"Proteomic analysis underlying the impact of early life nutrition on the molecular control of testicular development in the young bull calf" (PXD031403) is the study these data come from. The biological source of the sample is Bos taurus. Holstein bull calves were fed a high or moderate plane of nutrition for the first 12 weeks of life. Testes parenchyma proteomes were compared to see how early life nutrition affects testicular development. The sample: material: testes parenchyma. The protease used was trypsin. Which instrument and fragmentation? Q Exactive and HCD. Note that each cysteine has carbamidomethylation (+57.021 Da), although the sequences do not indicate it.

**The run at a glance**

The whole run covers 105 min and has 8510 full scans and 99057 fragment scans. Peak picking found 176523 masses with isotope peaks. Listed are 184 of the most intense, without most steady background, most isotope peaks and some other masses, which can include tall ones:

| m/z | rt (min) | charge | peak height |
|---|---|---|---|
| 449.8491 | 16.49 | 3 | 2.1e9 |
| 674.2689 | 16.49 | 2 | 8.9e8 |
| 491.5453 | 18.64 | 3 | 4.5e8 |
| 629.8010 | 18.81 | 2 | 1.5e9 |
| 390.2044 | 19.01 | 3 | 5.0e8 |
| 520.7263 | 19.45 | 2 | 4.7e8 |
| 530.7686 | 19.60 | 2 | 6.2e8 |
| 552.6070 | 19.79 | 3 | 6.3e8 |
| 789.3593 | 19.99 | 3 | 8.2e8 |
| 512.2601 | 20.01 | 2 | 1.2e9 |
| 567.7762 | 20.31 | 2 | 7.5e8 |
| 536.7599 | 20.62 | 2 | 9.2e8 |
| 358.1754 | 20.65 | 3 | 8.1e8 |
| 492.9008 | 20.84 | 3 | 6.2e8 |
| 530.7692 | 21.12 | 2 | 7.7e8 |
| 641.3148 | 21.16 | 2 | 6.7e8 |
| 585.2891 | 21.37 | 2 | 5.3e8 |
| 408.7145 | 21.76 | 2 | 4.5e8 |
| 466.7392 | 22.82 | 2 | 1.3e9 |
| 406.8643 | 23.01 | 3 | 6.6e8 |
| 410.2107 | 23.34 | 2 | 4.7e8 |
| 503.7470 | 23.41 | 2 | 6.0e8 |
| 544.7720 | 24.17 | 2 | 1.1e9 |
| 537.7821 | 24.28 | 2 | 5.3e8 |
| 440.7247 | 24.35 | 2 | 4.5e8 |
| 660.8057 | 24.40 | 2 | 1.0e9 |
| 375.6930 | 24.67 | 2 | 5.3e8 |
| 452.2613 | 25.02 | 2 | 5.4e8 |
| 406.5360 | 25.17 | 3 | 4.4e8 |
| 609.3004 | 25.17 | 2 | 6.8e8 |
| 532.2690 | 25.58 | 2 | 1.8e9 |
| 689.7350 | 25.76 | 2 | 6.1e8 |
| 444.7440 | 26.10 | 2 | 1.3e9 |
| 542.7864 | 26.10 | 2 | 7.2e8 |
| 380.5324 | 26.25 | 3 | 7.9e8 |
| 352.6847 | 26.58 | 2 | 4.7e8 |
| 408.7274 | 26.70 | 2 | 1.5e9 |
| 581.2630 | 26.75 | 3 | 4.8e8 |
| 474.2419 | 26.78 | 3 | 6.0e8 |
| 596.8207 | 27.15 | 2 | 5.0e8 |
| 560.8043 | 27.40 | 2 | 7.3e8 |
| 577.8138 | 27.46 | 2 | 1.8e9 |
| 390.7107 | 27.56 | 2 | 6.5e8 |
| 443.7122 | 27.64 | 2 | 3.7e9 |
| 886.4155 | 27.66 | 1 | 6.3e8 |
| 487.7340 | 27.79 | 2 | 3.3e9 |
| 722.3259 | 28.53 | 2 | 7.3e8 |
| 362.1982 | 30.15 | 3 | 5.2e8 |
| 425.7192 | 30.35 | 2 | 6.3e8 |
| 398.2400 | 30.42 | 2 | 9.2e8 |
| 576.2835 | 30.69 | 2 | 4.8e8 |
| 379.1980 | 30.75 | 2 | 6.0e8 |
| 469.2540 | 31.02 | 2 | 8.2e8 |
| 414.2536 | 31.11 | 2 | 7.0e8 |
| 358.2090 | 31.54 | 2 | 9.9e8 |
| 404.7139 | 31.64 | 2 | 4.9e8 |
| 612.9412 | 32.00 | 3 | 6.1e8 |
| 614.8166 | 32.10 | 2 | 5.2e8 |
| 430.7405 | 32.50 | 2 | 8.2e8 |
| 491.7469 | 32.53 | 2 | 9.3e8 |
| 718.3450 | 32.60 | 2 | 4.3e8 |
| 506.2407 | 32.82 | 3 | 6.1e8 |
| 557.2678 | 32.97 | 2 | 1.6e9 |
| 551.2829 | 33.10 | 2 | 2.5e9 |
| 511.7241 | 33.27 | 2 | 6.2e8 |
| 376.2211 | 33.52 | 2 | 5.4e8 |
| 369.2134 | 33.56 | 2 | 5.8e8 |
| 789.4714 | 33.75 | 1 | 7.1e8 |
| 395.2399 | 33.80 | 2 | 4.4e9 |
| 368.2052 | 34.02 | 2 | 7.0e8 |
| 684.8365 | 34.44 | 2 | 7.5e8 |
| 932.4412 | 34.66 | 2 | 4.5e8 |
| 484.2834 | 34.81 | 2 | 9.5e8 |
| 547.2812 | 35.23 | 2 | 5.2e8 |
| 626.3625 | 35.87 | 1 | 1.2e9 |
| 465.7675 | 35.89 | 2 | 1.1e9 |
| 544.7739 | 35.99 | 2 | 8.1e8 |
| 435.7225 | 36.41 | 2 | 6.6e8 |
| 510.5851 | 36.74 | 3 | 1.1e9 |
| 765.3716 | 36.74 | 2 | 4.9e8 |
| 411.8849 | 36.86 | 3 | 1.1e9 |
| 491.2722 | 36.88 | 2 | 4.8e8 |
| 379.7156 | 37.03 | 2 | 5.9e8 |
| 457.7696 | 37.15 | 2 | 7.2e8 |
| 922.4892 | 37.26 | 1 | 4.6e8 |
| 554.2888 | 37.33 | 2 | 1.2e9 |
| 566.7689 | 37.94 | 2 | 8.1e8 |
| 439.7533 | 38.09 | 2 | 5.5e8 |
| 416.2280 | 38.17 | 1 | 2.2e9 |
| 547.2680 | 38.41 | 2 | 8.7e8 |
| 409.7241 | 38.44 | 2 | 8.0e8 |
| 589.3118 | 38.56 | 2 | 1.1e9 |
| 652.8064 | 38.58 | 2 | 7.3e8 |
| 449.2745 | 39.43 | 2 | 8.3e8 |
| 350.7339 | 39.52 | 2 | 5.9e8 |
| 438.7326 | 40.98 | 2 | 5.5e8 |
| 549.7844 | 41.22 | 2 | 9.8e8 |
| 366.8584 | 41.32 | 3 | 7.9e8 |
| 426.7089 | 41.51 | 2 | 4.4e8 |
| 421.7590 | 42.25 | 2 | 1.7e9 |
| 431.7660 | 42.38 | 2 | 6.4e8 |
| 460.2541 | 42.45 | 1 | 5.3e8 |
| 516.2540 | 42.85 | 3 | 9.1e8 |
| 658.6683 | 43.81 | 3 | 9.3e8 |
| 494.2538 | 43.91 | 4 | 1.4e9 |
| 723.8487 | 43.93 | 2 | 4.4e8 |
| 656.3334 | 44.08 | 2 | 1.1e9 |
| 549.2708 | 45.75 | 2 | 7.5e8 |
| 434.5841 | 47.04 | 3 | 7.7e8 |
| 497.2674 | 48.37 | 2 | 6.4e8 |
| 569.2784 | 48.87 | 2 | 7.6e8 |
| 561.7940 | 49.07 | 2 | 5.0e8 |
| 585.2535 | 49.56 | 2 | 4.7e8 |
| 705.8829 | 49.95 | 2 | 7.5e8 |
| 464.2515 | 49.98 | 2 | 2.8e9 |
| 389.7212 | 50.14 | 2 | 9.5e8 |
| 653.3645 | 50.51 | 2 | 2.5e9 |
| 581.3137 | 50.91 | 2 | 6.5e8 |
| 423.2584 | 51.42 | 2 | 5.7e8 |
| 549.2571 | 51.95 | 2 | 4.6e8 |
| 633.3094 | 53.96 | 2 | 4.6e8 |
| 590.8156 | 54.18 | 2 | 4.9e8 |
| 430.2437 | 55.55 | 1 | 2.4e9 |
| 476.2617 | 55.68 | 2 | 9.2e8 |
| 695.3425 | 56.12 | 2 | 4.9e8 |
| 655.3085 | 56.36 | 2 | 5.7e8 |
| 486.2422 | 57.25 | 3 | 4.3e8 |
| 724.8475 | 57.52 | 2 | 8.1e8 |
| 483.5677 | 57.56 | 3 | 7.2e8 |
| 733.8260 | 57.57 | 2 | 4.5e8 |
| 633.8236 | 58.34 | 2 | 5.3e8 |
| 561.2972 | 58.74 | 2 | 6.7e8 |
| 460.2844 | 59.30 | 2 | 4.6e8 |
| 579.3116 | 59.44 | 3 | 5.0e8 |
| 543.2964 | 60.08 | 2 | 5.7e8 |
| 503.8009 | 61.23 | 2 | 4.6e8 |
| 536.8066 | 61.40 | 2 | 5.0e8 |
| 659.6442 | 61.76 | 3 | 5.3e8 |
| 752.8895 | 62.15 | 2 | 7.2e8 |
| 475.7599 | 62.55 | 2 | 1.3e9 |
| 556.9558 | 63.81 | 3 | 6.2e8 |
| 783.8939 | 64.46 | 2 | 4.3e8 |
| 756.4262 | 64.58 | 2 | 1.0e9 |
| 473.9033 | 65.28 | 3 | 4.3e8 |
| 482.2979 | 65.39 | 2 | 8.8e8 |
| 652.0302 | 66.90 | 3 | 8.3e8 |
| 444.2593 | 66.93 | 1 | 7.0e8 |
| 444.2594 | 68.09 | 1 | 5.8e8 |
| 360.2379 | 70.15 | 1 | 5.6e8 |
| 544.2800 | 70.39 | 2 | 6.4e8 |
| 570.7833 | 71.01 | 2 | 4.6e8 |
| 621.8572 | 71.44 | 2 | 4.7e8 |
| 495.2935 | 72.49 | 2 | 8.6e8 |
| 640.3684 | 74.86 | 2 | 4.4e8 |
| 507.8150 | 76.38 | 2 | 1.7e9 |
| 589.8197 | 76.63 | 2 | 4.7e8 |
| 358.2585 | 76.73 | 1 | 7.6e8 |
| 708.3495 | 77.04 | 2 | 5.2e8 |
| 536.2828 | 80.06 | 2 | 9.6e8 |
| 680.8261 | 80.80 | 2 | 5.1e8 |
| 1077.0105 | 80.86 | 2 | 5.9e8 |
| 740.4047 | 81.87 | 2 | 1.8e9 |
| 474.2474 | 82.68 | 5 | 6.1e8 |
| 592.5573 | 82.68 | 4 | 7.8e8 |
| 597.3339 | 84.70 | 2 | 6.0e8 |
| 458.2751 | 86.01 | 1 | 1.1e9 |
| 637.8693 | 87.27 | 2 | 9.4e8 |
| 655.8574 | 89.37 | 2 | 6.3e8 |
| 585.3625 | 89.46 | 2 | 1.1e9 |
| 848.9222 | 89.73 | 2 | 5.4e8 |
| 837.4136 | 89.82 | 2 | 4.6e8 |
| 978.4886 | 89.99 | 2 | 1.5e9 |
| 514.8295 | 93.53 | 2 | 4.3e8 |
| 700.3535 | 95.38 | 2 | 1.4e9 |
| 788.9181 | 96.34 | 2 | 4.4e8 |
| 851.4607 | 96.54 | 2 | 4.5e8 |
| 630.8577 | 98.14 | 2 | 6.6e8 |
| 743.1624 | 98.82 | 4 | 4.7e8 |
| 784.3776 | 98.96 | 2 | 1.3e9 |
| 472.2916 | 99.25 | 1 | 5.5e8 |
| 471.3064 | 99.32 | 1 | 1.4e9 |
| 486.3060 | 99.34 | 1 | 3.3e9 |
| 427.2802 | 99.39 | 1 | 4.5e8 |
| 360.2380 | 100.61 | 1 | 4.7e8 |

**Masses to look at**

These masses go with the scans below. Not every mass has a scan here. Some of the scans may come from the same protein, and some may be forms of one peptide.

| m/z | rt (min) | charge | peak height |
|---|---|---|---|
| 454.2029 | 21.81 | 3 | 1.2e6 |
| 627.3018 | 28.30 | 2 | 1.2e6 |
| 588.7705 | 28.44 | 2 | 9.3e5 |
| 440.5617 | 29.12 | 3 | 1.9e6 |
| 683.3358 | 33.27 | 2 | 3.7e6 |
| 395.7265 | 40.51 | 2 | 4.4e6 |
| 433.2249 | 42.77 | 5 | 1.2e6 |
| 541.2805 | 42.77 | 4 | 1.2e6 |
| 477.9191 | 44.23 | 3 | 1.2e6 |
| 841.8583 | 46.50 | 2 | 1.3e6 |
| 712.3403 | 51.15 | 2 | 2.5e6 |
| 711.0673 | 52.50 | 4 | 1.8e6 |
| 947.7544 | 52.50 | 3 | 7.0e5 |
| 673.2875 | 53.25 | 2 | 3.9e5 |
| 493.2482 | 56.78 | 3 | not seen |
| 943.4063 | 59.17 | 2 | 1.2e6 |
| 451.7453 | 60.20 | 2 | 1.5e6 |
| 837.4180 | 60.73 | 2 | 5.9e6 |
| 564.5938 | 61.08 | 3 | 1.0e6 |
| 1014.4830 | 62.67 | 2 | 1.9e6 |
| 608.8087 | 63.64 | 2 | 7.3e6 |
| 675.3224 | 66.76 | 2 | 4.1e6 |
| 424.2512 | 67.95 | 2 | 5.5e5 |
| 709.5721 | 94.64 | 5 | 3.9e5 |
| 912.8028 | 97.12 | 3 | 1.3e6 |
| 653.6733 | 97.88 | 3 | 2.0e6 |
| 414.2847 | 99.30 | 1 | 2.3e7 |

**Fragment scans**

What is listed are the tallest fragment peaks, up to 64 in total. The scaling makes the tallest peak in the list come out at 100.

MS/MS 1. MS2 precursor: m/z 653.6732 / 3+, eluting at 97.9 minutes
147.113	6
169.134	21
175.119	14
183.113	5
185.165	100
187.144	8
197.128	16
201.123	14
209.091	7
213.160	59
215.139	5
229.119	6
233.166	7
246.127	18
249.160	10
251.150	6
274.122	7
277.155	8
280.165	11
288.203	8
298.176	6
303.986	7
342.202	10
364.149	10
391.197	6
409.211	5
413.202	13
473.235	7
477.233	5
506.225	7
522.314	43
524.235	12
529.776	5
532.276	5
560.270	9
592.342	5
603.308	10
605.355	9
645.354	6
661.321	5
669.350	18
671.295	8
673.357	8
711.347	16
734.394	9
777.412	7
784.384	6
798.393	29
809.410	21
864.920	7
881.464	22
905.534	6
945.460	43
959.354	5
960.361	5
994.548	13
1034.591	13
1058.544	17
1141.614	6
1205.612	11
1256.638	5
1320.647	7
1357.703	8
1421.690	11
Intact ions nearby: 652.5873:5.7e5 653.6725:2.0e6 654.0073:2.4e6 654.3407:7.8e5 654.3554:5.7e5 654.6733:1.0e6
Putative peptide: LVEPVTDFLFEM[Oxidation]PHIR
Assignment confidence: confident, 99%
From: Platelet-derived growth factor receptor beta (PDGFRB, F1N759)
What each peak is:
169.134	int. PV-CO
175.119	y1
183.113	int. VT-H2O
185.165	a2
197.128	int. PV
201.123	int. VT
213.160	b2
229.119	int. VE
251.150	int. HI
280.165	int. PVT-H2O
288.203	y2
298.176	int. PVT
342.202	b3
364.149	int. TDF
413.202	int. PVTD
473.235	y7 2+
477.233	int. TDFL
522.314	y4
529.776	y8 2+
560.270	int. PVTDF
603.308	y9 2+
605.355	y5-CH4SO
669.350	y5
673.357	int. PVTDFL
711.347	y11 2+
734.394	y6-CH4SO
777.412	y13-CH4SO 2+
798.393	y6
809.410	y13 2+
864.920	y14-H2O 2+
881.464	y7-CH4SO
945.460	y7
994.548	y8-CH4SO
1058.544	y8
1141.614	y9-CH4SO
1205.612	y9
1256.638	y10-CH4SO
1320.647	y10
1421.690	y11

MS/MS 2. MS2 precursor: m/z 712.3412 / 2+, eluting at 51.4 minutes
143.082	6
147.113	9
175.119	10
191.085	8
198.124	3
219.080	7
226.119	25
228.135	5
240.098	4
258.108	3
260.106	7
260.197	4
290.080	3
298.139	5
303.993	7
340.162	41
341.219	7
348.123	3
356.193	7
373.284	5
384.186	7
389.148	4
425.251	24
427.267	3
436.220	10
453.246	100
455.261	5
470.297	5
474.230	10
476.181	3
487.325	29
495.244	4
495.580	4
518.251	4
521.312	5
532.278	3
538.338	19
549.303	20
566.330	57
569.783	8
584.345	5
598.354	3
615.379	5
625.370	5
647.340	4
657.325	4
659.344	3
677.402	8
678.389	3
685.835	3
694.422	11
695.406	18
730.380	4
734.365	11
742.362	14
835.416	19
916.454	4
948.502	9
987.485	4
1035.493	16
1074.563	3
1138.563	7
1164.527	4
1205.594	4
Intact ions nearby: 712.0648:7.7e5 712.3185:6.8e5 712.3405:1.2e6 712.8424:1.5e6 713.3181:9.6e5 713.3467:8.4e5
Putative peptide: SMEQLTSSLNEGK
Assignment confidence: fairly confident, 90%
From: Elongation factor-like GTPase 1 (EFL1, A0AAA9TE99)
What each peak is:
147.113	y1
191.085	a2
219.080	b2
348.123	b3
476.181	b4
647.340	y6
734.365	y7
835.416	y8
948.502	y9
1205.594	y11

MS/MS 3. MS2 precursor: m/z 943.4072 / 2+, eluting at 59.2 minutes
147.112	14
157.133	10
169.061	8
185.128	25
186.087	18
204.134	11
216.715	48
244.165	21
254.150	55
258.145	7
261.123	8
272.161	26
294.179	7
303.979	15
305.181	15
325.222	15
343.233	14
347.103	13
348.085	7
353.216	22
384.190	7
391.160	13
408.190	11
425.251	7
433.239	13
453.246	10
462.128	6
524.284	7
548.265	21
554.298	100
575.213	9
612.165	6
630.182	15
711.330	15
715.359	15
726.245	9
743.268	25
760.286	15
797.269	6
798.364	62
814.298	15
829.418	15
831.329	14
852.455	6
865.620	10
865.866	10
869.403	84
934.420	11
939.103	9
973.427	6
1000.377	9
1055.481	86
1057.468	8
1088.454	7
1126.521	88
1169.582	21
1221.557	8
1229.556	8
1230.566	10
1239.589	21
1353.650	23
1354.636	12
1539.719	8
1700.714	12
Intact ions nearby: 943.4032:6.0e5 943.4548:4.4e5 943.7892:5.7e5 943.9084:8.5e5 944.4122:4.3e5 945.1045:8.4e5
Putative peptide: GQ[Deamidated]CGENLAWASYDQTGK
Assignment confidence: tentative, 60%
Alternative assignments: GQCGEN[Deamidated]LAWASYDQTGK - doubtful, 35%
Positional isomers that this scan does not fully resolve.
From: Golgi-associated plant pathogenesis-related protein 1 (GLIPR2, A0AAA9S0R6)
What each peak is (first sequence):
147.112	y1
157.133	int. LA-CO
169.061	b2-H2O
185.128	int. LA
204.134	y2
305.181	y3
347.103	b3
433.239	y4
548.265	y5
630.182	b6-NH3
711.330	y6
743.268	b7-NH3
760.286	b7
798.364	y7
814.298	b8-NH3
831.329	b8
869.403	y8
1000.377	b9-NH3
1055.481	y9
1088.454	b10
1126.521	y10
1239.589	y11
1353.650	y12
1539.719	y14

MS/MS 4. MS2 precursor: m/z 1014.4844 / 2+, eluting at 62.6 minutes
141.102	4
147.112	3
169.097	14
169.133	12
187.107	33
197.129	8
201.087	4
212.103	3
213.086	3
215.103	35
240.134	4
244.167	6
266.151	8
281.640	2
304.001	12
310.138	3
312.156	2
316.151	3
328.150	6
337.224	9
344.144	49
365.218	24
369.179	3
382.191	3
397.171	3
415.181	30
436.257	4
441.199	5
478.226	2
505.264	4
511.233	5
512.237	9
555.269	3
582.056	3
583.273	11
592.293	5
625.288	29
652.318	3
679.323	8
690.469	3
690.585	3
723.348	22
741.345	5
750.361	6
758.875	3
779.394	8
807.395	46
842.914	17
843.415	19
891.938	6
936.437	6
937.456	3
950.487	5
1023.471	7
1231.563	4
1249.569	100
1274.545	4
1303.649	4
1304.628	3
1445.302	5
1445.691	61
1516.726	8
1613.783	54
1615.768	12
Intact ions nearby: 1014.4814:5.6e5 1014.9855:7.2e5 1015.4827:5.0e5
Putative peptide: DVEAPAPVPESWASSSSSPK
Assignment confidence: confident, 99%
From: Junctional sarcoplasmic reticulum protein 1 (JSRP1, Q2YDF7)
What each peak is:
141.102	int. AP-CO
147.112	y1
169.097	int. AP
169.133	int. PV-CO
187.107	a2
197.129	int. PV
201.087	int. EA
215.103	b2
240.134	int. APA
244.167	y2
266.151	int. PAP
316.151	a3
344.144	b3
365.218	int. PAPV
369.179	int. EAPA
397.171	b4-H2O
415.181	b4
505.264	y5
512.237	b5
583.273	b6
592.293	y6
625.288	y12 2+
679.323	y7
723.348	y14 2+
750.361	y8
758.875	y15 2+
779.394	b8
807.395	y16 2+
842.914	y17 2+
843.415	y17 2+ isotope
936.437	y9
1023.471	y10
1231.563	y12-H2O
1249.569	y12
1445.691	y14
1516.726	y15
1613.783	y16

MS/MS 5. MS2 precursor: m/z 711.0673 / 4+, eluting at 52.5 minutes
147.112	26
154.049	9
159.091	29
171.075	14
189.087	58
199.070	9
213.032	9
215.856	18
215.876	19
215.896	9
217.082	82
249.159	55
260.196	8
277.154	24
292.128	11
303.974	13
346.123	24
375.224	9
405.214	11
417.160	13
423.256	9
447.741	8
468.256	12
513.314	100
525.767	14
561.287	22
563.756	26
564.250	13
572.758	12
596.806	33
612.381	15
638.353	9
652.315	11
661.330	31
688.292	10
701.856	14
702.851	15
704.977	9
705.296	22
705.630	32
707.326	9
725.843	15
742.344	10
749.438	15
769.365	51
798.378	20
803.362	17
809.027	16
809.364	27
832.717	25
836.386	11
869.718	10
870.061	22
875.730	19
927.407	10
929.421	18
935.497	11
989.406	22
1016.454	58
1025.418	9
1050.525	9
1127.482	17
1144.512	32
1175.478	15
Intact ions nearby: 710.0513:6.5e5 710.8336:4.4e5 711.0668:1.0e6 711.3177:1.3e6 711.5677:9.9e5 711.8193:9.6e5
Putative peptide: SEEAAEKDEWESEEAADGEHVPLAGR
Assignment confidence: confident, 99%
From: Junctional sarcoplasmic reticulum protein 1 (JSRP1, Q2YDF7)
What each peak is:
159.091	immonium W
189.087	a2
199.070	b2-H2O
217.082	b2
346.123	b3
375.224	y7 2+
417.160	b4
468.256	y9 2+
513.314	y5
525.767	y10 2+
561.287	y11 2+
596.806	y12 2+
612.381	y6
652.315	y13-H2O 2+
661.330	y13 2+
725.843	y14 2+
742.344	y20 3+
749.438	y7
769.365	y15 2+
809.027	y22 3+
809.364	y22 3+ isotope
832.717	y23 3+
875.730	y24 3+
935.497	y9
989.406	b9
1050.525	y10
1175.478	b10

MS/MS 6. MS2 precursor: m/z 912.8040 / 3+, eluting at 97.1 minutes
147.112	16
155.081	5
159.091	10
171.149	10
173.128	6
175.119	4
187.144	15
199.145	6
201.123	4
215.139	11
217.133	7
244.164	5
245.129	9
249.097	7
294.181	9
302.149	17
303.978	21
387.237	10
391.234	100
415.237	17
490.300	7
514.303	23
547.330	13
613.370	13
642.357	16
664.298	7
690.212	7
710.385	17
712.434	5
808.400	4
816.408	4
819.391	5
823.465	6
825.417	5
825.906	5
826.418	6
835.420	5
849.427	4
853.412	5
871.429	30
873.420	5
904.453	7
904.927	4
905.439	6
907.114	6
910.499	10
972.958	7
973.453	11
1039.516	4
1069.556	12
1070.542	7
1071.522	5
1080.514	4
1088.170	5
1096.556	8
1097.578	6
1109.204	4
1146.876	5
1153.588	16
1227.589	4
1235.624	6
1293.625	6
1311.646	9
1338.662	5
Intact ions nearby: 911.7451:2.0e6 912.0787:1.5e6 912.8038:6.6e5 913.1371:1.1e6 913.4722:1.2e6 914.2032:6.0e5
Putative peptide: VVPGFIVQGGDPTGTGTGGESIYGVPFK
Assignment confidence: confident, 99%
From: Spliceosome-associated protein CWC27 homolog (CWC27, Q17QX9)
What each peak is:
147.112	y1
155.081	int. PG
171.149	a2
173.128	int. SI-CO
199.145	b2
201.123	int. SI
217.133	int. PF-CO
245.129	int. PF
294.181	y2
302.149	int. PGF
391.234	y3
490.300	y4
514.303	int. PGFIV
547.330	y5
613.370	b6
642.357	int. PGFIVQ
710.385	y6
712.434	b7
823.465	y7
825.417	y17-H2O 2+
825.906	y17-NH3 2+
907.114	prec-NH3 3+
910.499	y8
1069.556	b11
1096.556	y10
1153.588	y11
1293.625	y13-H2O
1311.646	y13

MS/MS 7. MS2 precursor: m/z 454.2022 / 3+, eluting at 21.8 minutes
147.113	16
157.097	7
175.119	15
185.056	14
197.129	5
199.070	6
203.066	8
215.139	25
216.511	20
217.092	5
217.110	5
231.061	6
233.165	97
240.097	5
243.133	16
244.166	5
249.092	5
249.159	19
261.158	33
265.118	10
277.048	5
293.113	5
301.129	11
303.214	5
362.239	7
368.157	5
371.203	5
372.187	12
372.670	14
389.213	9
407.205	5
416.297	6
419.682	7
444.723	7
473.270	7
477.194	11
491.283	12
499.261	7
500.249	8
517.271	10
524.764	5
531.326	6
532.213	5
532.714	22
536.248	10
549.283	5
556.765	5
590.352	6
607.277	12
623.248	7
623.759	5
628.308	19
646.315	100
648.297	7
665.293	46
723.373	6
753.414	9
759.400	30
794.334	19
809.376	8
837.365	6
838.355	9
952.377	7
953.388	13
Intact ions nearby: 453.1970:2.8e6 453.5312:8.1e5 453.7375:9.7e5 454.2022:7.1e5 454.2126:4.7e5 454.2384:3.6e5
Putative peptide: DDETM[Oxidation]YVESKK
Assignment confidence: fairly confident, 90%
From: Actin-related protein 2/3 complex subunit 2 (ARPC2, Q3MHR7)
What each peak is:
147.113	y1
203.066	a2
231.061	b2
362.239	y3
473.270	y4-H2O
491.283	y4
556.765	y9-H2O 2+
590.352	y5
753.414	y6
Another precursor seems to contribute: FLEQQNK (2+), giving b2 261.158, y3 389.213, y4 517.271, b5 646.315, y6 759.400

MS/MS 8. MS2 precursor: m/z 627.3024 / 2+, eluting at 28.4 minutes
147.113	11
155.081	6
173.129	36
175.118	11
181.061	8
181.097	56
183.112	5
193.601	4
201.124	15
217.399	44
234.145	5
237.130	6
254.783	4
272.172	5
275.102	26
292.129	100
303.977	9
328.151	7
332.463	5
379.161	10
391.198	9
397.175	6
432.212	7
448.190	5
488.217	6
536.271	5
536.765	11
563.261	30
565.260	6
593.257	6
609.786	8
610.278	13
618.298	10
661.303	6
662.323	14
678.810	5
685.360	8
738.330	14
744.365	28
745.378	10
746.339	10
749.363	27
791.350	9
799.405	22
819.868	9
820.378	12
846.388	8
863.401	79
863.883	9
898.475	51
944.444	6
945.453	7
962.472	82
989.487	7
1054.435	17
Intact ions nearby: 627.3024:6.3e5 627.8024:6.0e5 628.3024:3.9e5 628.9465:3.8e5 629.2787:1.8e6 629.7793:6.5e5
Putative peptide: YQVNSVSM[Oxidation]GPR
Assignment confidence: confident, 99%
From: Zona occludens protein 1 (TJP1, A0AAA9S4Y0)
What each peak is:
155.081	int. GP
175.118	y1
272.172	y2
275.102	b2-NH3
292.129	b2
391.198	b3
488.217	b4-NH3
536.765	y10-H2O 2+
563.261	y5
618.298	prec-H2O 2+
662.323	y6
685.360	y7-CH4SO
749.363	y7
799.405	y8-CH4SO
846.388	y8-NH3
863.401	y8
898.475	y9-CH4SO
945.453	y9-NH3
962.472	y9

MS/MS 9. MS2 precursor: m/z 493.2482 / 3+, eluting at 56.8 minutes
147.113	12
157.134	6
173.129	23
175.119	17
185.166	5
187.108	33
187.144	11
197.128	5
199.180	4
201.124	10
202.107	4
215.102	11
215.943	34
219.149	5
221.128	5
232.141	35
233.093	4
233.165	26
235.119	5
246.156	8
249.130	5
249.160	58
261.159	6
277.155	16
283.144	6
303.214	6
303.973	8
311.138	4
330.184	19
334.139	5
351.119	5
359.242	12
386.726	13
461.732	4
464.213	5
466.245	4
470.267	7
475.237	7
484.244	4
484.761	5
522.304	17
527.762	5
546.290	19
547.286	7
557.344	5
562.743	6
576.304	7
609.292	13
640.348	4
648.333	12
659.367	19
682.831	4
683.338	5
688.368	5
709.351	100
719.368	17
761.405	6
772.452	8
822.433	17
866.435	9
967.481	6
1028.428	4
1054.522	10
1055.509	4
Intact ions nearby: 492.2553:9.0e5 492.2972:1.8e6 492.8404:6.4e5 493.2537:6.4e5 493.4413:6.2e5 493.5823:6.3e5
Putative peptide: LFYSTFATEDRK
Assignment confidence: confident, 99%
From: Enoyl-CoA hydratase, mitochondrial (ECHS1, Q58DM8)
What each peak is:
147.113	y1
233.165	a2
261.159	b2
303.214	y2
475.237	y8-H2O 2+
484.244	y8 2+
527.762	y9 2+
547.286	y4
609.292	y10 2+
648.333	y5
682.831	y11 2+
683.338	y11 2+ isotope
719.368	y6
866.435	y7
967.481	y8
1054.522	y9

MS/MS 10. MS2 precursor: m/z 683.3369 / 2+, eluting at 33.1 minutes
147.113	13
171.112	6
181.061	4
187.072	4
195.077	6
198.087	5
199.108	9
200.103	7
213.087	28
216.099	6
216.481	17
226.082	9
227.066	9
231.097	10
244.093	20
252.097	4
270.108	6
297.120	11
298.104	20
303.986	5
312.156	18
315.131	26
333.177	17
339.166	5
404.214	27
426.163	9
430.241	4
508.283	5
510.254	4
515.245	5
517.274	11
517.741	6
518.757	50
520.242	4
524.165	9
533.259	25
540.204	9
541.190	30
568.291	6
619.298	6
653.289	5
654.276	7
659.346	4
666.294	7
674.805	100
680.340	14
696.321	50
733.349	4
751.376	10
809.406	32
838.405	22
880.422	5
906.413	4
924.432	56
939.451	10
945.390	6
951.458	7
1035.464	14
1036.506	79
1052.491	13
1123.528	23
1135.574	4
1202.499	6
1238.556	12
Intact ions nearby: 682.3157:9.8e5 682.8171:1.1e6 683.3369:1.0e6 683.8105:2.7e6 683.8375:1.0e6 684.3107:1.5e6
Putative peptide: ETVPTSAYSSPAR
Assignment confidence: confident, 99%
From: Heat shock 70 kDa protein 12A (HSPA12A, A0AAA9RXG1)
What each peak is:
213.087	b2-H2O
231.097	b2
312.156	b3-H2O
430.241	y4
510.254	b5-H2O
517.274	y5
518.757	y10 2+
520.242	int. PTSAY
568.291	y11 2+
680.340	y6
751.376	y7
838.405	y8
939.451	y9
1036.506	y10
1135.574	y11
Another precursor seems to contribute: QDAQDLYEAGEK (2+), giving y1 147.113, b2 244.093, b3 315.131, y3 333.177, y4 404.214, y5 533.259, y6 696.321, y7 809.406, y8 924.432, y9 1052.491, y10 1123.528, y11 1238.556

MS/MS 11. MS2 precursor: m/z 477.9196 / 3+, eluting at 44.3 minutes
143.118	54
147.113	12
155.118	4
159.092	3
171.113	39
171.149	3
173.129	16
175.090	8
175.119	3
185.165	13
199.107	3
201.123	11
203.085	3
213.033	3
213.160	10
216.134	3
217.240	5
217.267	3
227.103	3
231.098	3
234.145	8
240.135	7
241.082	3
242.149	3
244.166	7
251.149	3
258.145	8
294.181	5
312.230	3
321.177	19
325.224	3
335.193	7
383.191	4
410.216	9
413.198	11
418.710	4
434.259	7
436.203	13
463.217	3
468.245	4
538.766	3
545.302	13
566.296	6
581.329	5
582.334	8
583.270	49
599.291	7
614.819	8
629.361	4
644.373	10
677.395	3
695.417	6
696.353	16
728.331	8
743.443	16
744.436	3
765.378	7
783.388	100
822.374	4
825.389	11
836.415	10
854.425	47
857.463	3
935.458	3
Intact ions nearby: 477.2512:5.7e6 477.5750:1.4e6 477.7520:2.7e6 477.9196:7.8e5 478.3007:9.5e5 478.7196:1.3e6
Putative peptide: no confident match
A peptide near this m/z would explain some peaks: VASLFDSSK (2+), giving y1 147.113, b2 171.113, y2 234.145, b3 258.145, y3 321.177, y4 436.203, y5 583.270, y6 696.353, y7 783.388, y8 854.425

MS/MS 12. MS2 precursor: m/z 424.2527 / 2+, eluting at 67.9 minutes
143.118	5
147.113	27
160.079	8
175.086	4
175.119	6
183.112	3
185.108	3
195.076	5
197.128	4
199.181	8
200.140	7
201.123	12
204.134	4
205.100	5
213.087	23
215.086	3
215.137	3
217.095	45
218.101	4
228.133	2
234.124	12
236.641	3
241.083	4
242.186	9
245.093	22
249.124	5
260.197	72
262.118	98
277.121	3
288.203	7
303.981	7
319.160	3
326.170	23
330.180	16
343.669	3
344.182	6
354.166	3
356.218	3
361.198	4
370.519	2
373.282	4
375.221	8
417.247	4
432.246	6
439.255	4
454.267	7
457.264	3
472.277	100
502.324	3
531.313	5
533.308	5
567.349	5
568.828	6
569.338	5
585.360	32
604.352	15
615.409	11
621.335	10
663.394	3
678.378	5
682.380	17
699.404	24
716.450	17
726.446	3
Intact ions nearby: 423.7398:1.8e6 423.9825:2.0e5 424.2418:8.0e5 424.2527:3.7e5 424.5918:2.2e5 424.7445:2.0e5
Putative peptide: MTLELIK
Assignment confidence: fairly confident, 95%
From: Peter pan homolog (Drosophila) (PPAN, A0A3Q1N1L0)
What each peak is:
147.113	y1
205.100	a2
215.086	b2-H2O
242.186	y2-H2O
260.197	y2
373.282	y3
502.324	y4
615.409	y5
716.450	y6
Another precursor seems to contribute: FNIPDLK (2+), giving b2 262.118, y3 375.221, y4 472.277, y5 585.360, y6 699.404

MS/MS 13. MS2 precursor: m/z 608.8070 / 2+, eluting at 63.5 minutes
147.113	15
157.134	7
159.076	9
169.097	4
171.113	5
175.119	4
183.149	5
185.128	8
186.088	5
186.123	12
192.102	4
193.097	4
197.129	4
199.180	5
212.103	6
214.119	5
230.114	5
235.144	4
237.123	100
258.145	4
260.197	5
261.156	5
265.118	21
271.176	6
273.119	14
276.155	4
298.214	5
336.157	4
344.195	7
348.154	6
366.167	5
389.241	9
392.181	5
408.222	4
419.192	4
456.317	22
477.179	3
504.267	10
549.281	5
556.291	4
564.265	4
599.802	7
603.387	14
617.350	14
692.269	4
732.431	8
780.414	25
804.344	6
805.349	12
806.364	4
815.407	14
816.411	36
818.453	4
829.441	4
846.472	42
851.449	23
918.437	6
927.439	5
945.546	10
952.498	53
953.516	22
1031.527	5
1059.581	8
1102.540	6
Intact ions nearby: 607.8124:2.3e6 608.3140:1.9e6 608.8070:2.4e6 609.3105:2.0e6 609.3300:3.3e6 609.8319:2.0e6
Putative peptide: TYTAYLDLEK
Assignment confidence: confident, 99%
From: Tyrosine--tRNA ligase, cytoplasmic (YARS1, Q29465)
What each peak is:
147.113	y1
237.123	a2
258.145	y2-H2O
265.118	b2
276.155	y2
336.157	int. YTA
348.154	b3-H2O
366.167	b3
389.241	y3
392.181	int. YLD
419.192	b4-H2O
504.267	y4
549.281	y9-H2O 2+
599.802	prec-H2O 2+
617.350	y5
780.414	y6
851.449	y7
952.498	y8
Another precursor seems to contribute: SANVNEFPVLK (2+), giving b2 159.076, y2 260.197, b3 273.119, y4 456.317, y5 603.387, y6 732.431, y7 846.472, y8 945.546, y9 1059.581

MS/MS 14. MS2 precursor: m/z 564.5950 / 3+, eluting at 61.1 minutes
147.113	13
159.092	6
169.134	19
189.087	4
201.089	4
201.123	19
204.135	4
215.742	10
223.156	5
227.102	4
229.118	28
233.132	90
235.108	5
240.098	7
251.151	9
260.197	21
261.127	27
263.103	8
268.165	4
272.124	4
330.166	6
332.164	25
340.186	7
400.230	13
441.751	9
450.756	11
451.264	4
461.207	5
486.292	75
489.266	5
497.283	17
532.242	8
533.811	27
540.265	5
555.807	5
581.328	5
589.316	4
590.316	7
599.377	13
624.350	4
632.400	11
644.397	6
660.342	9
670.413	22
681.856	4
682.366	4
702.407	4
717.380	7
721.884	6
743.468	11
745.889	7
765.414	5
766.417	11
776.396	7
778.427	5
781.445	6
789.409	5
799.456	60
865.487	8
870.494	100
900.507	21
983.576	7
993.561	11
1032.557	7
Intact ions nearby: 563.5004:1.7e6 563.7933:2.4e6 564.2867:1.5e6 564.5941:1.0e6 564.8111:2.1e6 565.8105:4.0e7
Putative peptide: SEDFHNSVWTGLDGK
Assignment confidence: fairly confident, 90%
From: Elongation factor-like GTPase 1 (EFL1, A0AAA9TE99)
What each peak is:
147.113	y1
159.092	immonium W
189.087	a2
204.135	y2
489.266	y5
590.316	y6
776.396	y7
Another precursor seems to contribute: VETPLEEAIK (2+), giving b2 229.118, y2 260.197, b3 330.166, y6 702.407, y7 799.456, y8 900.507

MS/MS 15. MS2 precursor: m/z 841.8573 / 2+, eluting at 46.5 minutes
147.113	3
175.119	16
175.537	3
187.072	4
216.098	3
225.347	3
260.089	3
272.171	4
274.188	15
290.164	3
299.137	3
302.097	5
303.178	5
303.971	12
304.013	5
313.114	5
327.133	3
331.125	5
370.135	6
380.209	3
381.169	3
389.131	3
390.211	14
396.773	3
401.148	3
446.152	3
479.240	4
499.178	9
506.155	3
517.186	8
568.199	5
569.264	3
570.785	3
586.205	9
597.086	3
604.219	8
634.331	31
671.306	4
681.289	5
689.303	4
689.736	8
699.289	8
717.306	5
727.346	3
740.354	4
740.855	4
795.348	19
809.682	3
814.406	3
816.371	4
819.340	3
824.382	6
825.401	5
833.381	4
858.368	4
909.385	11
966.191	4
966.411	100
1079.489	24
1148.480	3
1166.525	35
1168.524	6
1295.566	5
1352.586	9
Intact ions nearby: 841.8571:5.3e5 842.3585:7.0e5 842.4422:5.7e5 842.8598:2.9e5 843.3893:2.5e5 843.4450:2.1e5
Putative peptide: AGSDGESIGN[Deamidated]CPFSQR
Assignment confidence: fairly confident, 95%
From: Chloride intracellular channel protein 4 (CLIC4, Q9XSA7)
What each peak is:
175.119	y1
187.072	int. GE
216.098	b3
260.089	int. GSD
302.097	int. DGE
303.178	y2
313.114	b4-H2O
331.125	b4
370.135	b5-H2O
389.131	int. SDGE
390.211	y3
499.178	b6-H2O
517.186	b6
586.205	b7-H2O
604.219	b7
634.331	y5
699.289	b8-H2O
717.306	b8
909.385	y7
966.411	y8
1079.489	y9
1166.525	y10
1295.566	y11
1352.586	y12

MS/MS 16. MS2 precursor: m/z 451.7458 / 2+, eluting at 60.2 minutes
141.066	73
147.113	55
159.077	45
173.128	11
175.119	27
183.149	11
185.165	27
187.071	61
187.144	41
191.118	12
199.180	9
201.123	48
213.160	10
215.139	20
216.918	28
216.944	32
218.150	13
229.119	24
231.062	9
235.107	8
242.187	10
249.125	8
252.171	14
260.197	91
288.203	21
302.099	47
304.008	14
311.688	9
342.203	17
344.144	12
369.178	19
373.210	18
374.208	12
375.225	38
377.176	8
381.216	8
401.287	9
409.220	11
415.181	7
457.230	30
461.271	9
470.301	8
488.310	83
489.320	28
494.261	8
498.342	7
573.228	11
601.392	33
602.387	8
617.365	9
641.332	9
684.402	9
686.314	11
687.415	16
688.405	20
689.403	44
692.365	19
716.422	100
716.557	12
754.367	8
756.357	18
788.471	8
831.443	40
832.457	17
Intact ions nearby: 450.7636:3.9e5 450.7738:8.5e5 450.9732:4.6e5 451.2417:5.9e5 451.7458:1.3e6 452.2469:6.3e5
Putative peptide: ADDILDLK
Assignment confidence: confident, 99%
From: Conserved oligomeric Golgi complex subunit 4 (COG4, Q3MHG0)
What each peak is:
147.113	y1
159.077	a2
187.071	b2
201.123	int. DI-CO
229.119	int. DI
231.062	int. DD
242.187	y2-H2O
260.197	y2
302.099	b3
342.203	int. DIL
344.144	int. DDI
375.225	y3
415.181	b4
457.230	int. DDIL
470.301	y4-H2O
488.310	y4
601.392	y5
716.422	y6
831.443	y7

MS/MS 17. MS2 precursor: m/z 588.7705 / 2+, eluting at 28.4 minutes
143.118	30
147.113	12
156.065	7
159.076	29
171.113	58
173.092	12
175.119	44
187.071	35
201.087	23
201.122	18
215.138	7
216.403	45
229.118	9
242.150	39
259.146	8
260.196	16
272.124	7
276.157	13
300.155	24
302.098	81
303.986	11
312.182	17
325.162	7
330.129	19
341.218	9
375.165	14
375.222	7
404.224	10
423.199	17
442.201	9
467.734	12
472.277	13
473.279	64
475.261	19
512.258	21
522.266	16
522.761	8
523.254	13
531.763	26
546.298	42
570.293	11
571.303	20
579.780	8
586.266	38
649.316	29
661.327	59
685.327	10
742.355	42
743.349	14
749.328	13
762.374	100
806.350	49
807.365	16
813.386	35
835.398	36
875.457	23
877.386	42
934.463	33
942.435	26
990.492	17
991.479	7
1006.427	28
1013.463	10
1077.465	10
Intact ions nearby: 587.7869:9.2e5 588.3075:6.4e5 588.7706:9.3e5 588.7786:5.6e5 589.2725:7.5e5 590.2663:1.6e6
Putative peptide: VAEAGYYTM[Oxidation]R
Assignment confidence: confident, 99%
From: Platelet-derived growth factor receptor beta (PDGFRB, F1N759)
What each peak is:
143.118	a2
171.113	b2
175.119	y1
272.124	int. AEA
300.155	b3
375.165	y5 2+
423.199	y3
522.266	y4-CH4SO
586.266	y4
685.327	y5-CH4SO
742.355	y6-CH4SO
749.328	y5
806.350	y6
813.386	y7-CH4SO
877.386	y7
942.435	y8-CH4SO
1006.427	y8
1013.463	y9-CH4SO
1077.465	y9

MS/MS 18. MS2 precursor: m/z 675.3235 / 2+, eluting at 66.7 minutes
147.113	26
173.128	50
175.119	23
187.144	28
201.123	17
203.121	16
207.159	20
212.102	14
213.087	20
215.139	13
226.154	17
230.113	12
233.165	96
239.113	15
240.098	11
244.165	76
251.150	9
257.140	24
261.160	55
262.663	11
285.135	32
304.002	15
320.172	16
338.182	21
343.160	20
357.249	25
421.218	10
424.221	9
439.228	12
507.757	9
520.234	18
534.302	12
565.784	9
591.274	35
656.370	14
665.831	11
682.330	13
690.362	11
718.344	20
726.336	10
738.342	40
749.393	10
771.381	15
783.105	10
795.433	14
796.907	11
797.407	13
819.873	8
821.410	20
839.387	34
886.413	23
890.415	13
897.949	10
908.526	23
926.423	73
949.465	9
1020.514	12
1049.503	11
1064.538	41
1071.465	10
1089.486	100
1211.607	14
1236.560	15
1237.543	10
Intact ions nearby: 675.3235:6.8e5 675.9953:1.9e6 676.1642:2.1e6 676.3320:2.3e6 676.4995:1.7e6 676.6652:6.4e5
Against scan 9, the neutral mass is about 128.09 Da lighter. Shared peaks include scan 9's b2. Moved by the same mass: scan 9's y2 to 175.119 (y1 here), y5 to 520.234 (y4 here), y6 to 591.274 (y5 here), y7 to 738.342 (y6 here), y8 to 839.387 (y7 here).
Putative peptide: LFYSTFATEDR
Assignment confidence: confident, 99%
From: Enoyl-CoA hydratase, mitochondrial (ECHS1, Q58DM8)
What each peak is:
175.119	y1
233.165	a2
261.160	b2
424.221	b3
520.234	y4
591.274	y5
738.342	y6
839.387	y7
926.423	y8
1089.486	y9
1236.560	y10

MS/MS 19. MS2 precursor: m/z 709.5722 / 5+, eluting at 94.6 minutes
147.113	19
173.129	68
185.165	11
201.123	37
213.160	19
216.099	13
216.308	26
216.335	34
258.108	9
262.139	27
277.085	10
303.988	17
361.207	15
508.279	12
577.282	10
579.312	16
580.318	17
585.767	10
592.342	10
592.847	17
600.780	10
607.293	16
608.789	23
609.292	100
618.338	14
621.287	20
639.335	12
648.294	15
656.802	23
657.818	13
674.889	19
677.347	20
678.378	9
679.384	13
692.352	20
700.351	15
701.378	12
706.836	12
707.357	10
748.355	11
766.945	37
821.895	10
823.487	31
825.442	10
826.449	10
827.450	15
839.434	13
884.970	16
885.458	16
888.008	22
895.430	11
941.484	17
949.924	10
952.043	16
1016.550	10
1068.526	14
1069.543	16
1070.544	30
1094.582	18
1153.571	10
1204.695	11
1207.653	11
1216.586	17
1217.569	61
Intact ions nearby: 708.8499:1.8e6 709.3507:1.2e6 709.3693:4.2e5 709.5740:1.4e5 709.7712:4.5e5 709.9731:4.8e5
Putative peptide: QAPHHAADDGIGAAVTEQELLALDTIRPEHVLR
Assignment confidence: fairly confident, 90%
From: Unc-119 lipid binding chaperone B (UNC119B, A0ABI0NQL8)
What each peak is:
258.108	int. AAD
585.767	b12 2+
592.342	y15 3+
618.338	y10 2+
621.287	b13 2+
648.294	b14-NH3 2+
656.802	b14 2+
674.889	y11 2+
748.355	b16-NH3 2+
766.945	y13 2+
823.487	y14 2+
888.008	y15 2+
949.924	b19 2+
952.043	y16 2+
1016.550	y17 2+
1207.653	y22-NH3 2+
Another precursor seems to contribute: TVM[Oxidation]ENFVAFVDK (2+), giving y1 147.113, b2 201.123, y2 262.139, y3 361.207, y5 579.312, y6 678.378, y7 825.442, y9 1068.526

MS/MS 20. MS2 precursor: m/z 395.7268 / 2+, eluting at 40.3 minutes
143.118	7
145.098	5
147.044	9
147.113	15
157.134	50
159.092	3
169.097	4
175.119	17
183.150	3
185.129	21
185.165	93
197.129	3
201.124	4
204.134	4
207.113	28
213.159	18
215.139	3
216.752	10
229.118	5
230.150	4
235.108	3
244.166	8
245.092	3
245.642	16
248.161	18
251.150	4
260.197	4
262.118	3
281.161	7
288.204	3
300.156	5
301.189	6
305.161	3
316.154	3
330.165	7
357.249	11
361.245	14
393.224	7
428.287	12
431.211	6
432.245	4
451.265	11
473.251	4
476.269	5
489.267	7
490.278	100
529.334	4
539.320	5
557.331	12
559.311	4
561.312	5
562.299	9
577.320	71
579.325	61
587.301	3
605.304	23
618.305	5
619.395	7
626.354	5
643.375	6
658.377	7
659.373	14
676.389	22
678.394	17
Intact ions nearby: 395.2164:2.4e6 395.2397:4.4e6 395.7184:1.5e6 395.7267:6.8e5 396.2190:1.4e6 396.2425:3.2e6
Putative peptide: FNTPALK
Assignment confidence: fairly confident, 90%
From: Tyrosine--tRNA ligase, cytoplasmic (YARS1, Q29465)
What each peak is:
147.113	y1
245.092	b2-NH3
260.197	y2
262.118	b2
428.287	y4
529.334	y5
626.354	y6-NH3
643.375	y6

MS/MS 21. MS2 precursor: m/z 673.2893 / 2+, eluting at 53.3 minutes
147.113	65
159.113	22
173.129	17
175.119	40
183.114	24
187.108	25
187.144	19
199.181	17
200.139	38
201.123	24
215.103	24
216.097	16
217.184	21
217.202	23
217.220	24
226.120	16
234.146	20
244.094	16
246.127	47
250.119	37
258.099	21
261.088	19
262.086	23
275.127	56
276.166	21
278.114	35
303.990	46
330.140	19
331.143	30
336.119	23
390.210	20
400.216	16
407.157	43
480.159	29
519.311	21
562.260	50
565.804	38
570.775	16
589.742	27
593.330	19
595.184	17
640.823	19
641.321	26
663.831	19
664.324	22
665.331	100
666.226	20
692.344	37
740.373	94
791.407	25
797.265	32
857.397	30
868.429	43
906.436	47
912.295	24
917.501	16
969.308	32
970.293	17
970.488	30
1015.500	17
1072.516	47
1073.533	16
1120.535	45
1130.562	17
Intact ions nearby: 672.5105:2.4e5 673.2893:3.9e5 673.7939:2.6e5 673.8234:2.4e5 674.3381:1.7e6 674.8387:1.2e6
Putative peptide: unknown

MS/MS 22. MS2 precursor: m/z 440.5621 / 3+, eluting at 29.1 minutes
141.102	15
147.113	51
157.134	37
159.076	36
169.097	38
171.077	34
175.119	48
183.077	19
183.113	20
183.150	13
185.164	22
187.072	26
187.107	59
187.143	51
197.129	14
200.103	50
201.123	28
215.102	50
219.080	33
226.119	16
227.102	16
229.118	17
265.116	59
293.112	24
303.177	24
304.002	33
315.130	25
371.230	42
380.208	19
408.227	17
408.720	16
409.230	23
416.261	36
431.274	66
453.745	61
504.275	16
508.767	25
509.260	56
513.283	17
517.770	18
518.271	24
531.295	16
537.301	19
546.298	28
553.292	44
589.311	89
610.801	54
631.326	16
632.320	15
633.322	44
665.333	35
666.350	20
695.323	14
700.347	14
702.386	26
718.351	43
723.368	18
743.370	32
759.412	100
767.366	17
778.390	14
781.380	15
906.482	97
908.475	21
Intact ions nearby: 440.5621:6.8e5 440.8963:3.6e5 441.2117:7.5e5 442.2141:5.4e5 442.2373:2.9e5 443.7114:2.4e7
Putative peptide: VDAQFGGVDQRK
Assignment confidence: confident, 99%
From: Tyrosine--tRNA ligase, cytoplasmic (YARS1, Q29465)
What each peak is:
147.113	y1
187.107	a2
215.102	b2
315.130	int. DAQ
380.208	y7 2+
431.274	y3
453.745	y8 2+
508.767	y9-H2O 2+
509.260	y9-NH3 2+
517.770	y9 2+
546.298	y4
553.292	y10 2+
610.801	y11 2+
702.386	y6
759.412	y7
906.482	y8

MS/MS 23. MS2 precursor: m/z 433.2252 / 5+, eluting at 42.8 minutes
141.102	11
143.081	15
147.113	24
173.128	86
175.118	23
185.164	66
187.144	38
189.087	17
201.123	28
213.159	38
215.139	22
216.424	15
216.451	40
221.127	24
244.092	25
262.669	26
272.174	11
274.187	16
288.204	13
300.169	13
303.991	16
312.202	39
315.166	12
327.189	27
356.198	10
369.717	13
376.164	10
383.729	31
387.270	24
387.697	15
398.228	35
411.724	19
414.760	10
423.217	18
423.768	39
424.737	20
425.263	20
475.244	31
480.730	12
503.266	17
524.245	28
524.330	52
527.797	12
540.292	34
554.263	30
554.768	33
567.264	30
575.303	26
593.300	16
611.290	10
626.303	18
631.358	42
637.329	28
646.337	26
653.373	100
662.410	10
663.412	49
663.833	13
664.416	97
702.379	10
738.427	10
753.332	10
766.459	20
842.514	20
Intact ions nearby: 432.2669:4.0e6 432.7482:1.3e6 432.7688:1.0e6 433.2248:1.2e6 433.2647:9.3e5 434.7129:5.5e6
Putative peptide: FNHNLLPNETAHKPDLSSK
Assignment confidence: fairly confident, 90%
From: Zona occludens protein 1 (TJP1, A0AAA9S4Y0)
What each peak is:
147.113	y1
475.244	y13 3+
626.303	b5
646.337	y6
663.833	y12 2+

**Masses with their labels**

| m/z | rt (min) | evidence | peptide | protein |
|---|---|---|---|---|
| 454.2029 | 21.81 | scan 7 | DDETM[Oxidation]YVESKK | ARPC2 |
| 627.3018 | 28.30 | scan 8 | YQVNSVSM[Oxidation]GPR | TJP1 |
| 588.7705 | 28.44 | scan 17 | VAEAGYYTM[Oxidation]R | PDGFRB |
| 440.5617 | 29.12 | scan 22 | VDAQFGGVDQRK | YARS1 |
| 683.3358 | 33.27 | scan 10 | ETVPTSAYSSPAR | HSPA12A |
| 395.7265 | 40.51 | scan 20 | FNTPALK | YARS1 |
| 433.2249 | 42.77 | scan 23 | FNHNLLPNETAHKPDLSSK | TJP1 |
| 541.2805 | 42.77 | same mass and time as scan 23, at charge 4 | FNHNLLPNETAHKPDLSSK | TJP1 |
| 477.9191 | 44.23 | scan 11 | not assigned | - |
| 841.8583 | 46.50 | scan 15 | AGSDGESIGN[Deamidated]CPFSQR | CLIC4 |
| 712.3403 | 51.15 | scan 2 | SMEQLTSSLNEGK | EFL1 |
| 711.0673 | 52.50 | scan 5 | SEEAAEKDEWESEEAADGEHVPLAGR | JSRP1 |
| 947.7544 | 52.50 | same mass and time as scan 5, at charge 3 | SEEAAEKDEWESEEAADGEHVPLAGR | JSRP1 |
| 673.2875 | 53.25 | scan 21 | not assigned | - |
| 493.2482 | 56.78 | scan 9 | LFYSTFATEDRK | ECHS1 |
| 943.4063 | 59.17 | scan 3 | GQ[Deamidated]CGENLAWASYDQTGK (site uncertain) | GLIPR2 |
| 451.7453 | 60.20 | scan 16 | ADDILDLK | COG4 |
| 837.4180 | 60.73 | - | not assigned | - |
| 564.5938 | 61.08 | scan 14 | SEDFHNSVWTGLDGK | EFL1 |
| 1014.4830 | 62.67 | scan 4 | DVEAPAPVPESWASSSSSPK | JSRP1 |
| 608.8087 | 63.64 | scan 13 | TYTAYLDLEK | YARS1 |
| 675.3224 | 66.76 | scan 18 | LFYSTFATEDR | ECHS1 |
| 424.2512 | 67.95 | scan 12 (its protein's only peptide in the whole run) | MTLELIK | PPAN (rests on one peptide) |
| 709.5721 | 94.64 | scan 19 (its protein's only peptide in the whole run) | QAPHHAADDGIGAAVTEQELLALDTIRPEHVLR | UNC119B (rests on one peptide) |
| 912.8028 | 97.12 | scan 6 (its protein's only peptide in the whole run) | VVPGFIVQGGDPTGTGTGGESIYGVPFK | CWC27 (rests on one peptide) |
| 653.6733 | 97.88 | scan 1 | LVEPVTDFLFEM[Oxidation]PHIR | PDGFRB |
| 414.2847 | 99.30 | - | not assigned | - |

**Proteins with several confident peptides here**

- Scans 1 and 17: 2 peptides of Platelet-derived growth factor receptor beta (PDGFRB, F1N759). These scans cover residues 257-272 and 387-396 of its 1117 residues.
- Scans 2 and 14: 2 peptides of Elongation factor-like GTPase 1 (EFL1, A0AAA9TE99). These scans cover residues 775-787 and 841-855 of its 1129 residues.
- Scans 4 and 5: 2 peptides of Junctional sarcoplasmic reticulum protein 1 (JSRP1, Q2YDF7). These scans cover residues 157-176 and 210-235 of its 337 residues.
- Scans 8 and 23: 2 peptides of Zona occludens protein 1 (TJP1, A0AAA9S4Y0). These scans cover residues 1637-1655 and 1689-1699 of its 1855 residues.
- Scans 9 and 18: 2 peptides of Enoyl-CoA hydratase, mitochondrial (ECHS1, Q58DM8). These scans cover residues 262-273 of its 290 residues.
- Scans 13, 20 and 22: 3 peptides of Tyrosine--tRNA ligase, cytoplasmic (YARS1, Q29465). These scans cover residues 179-190, 288-297 and 328-334 of its 528 residues.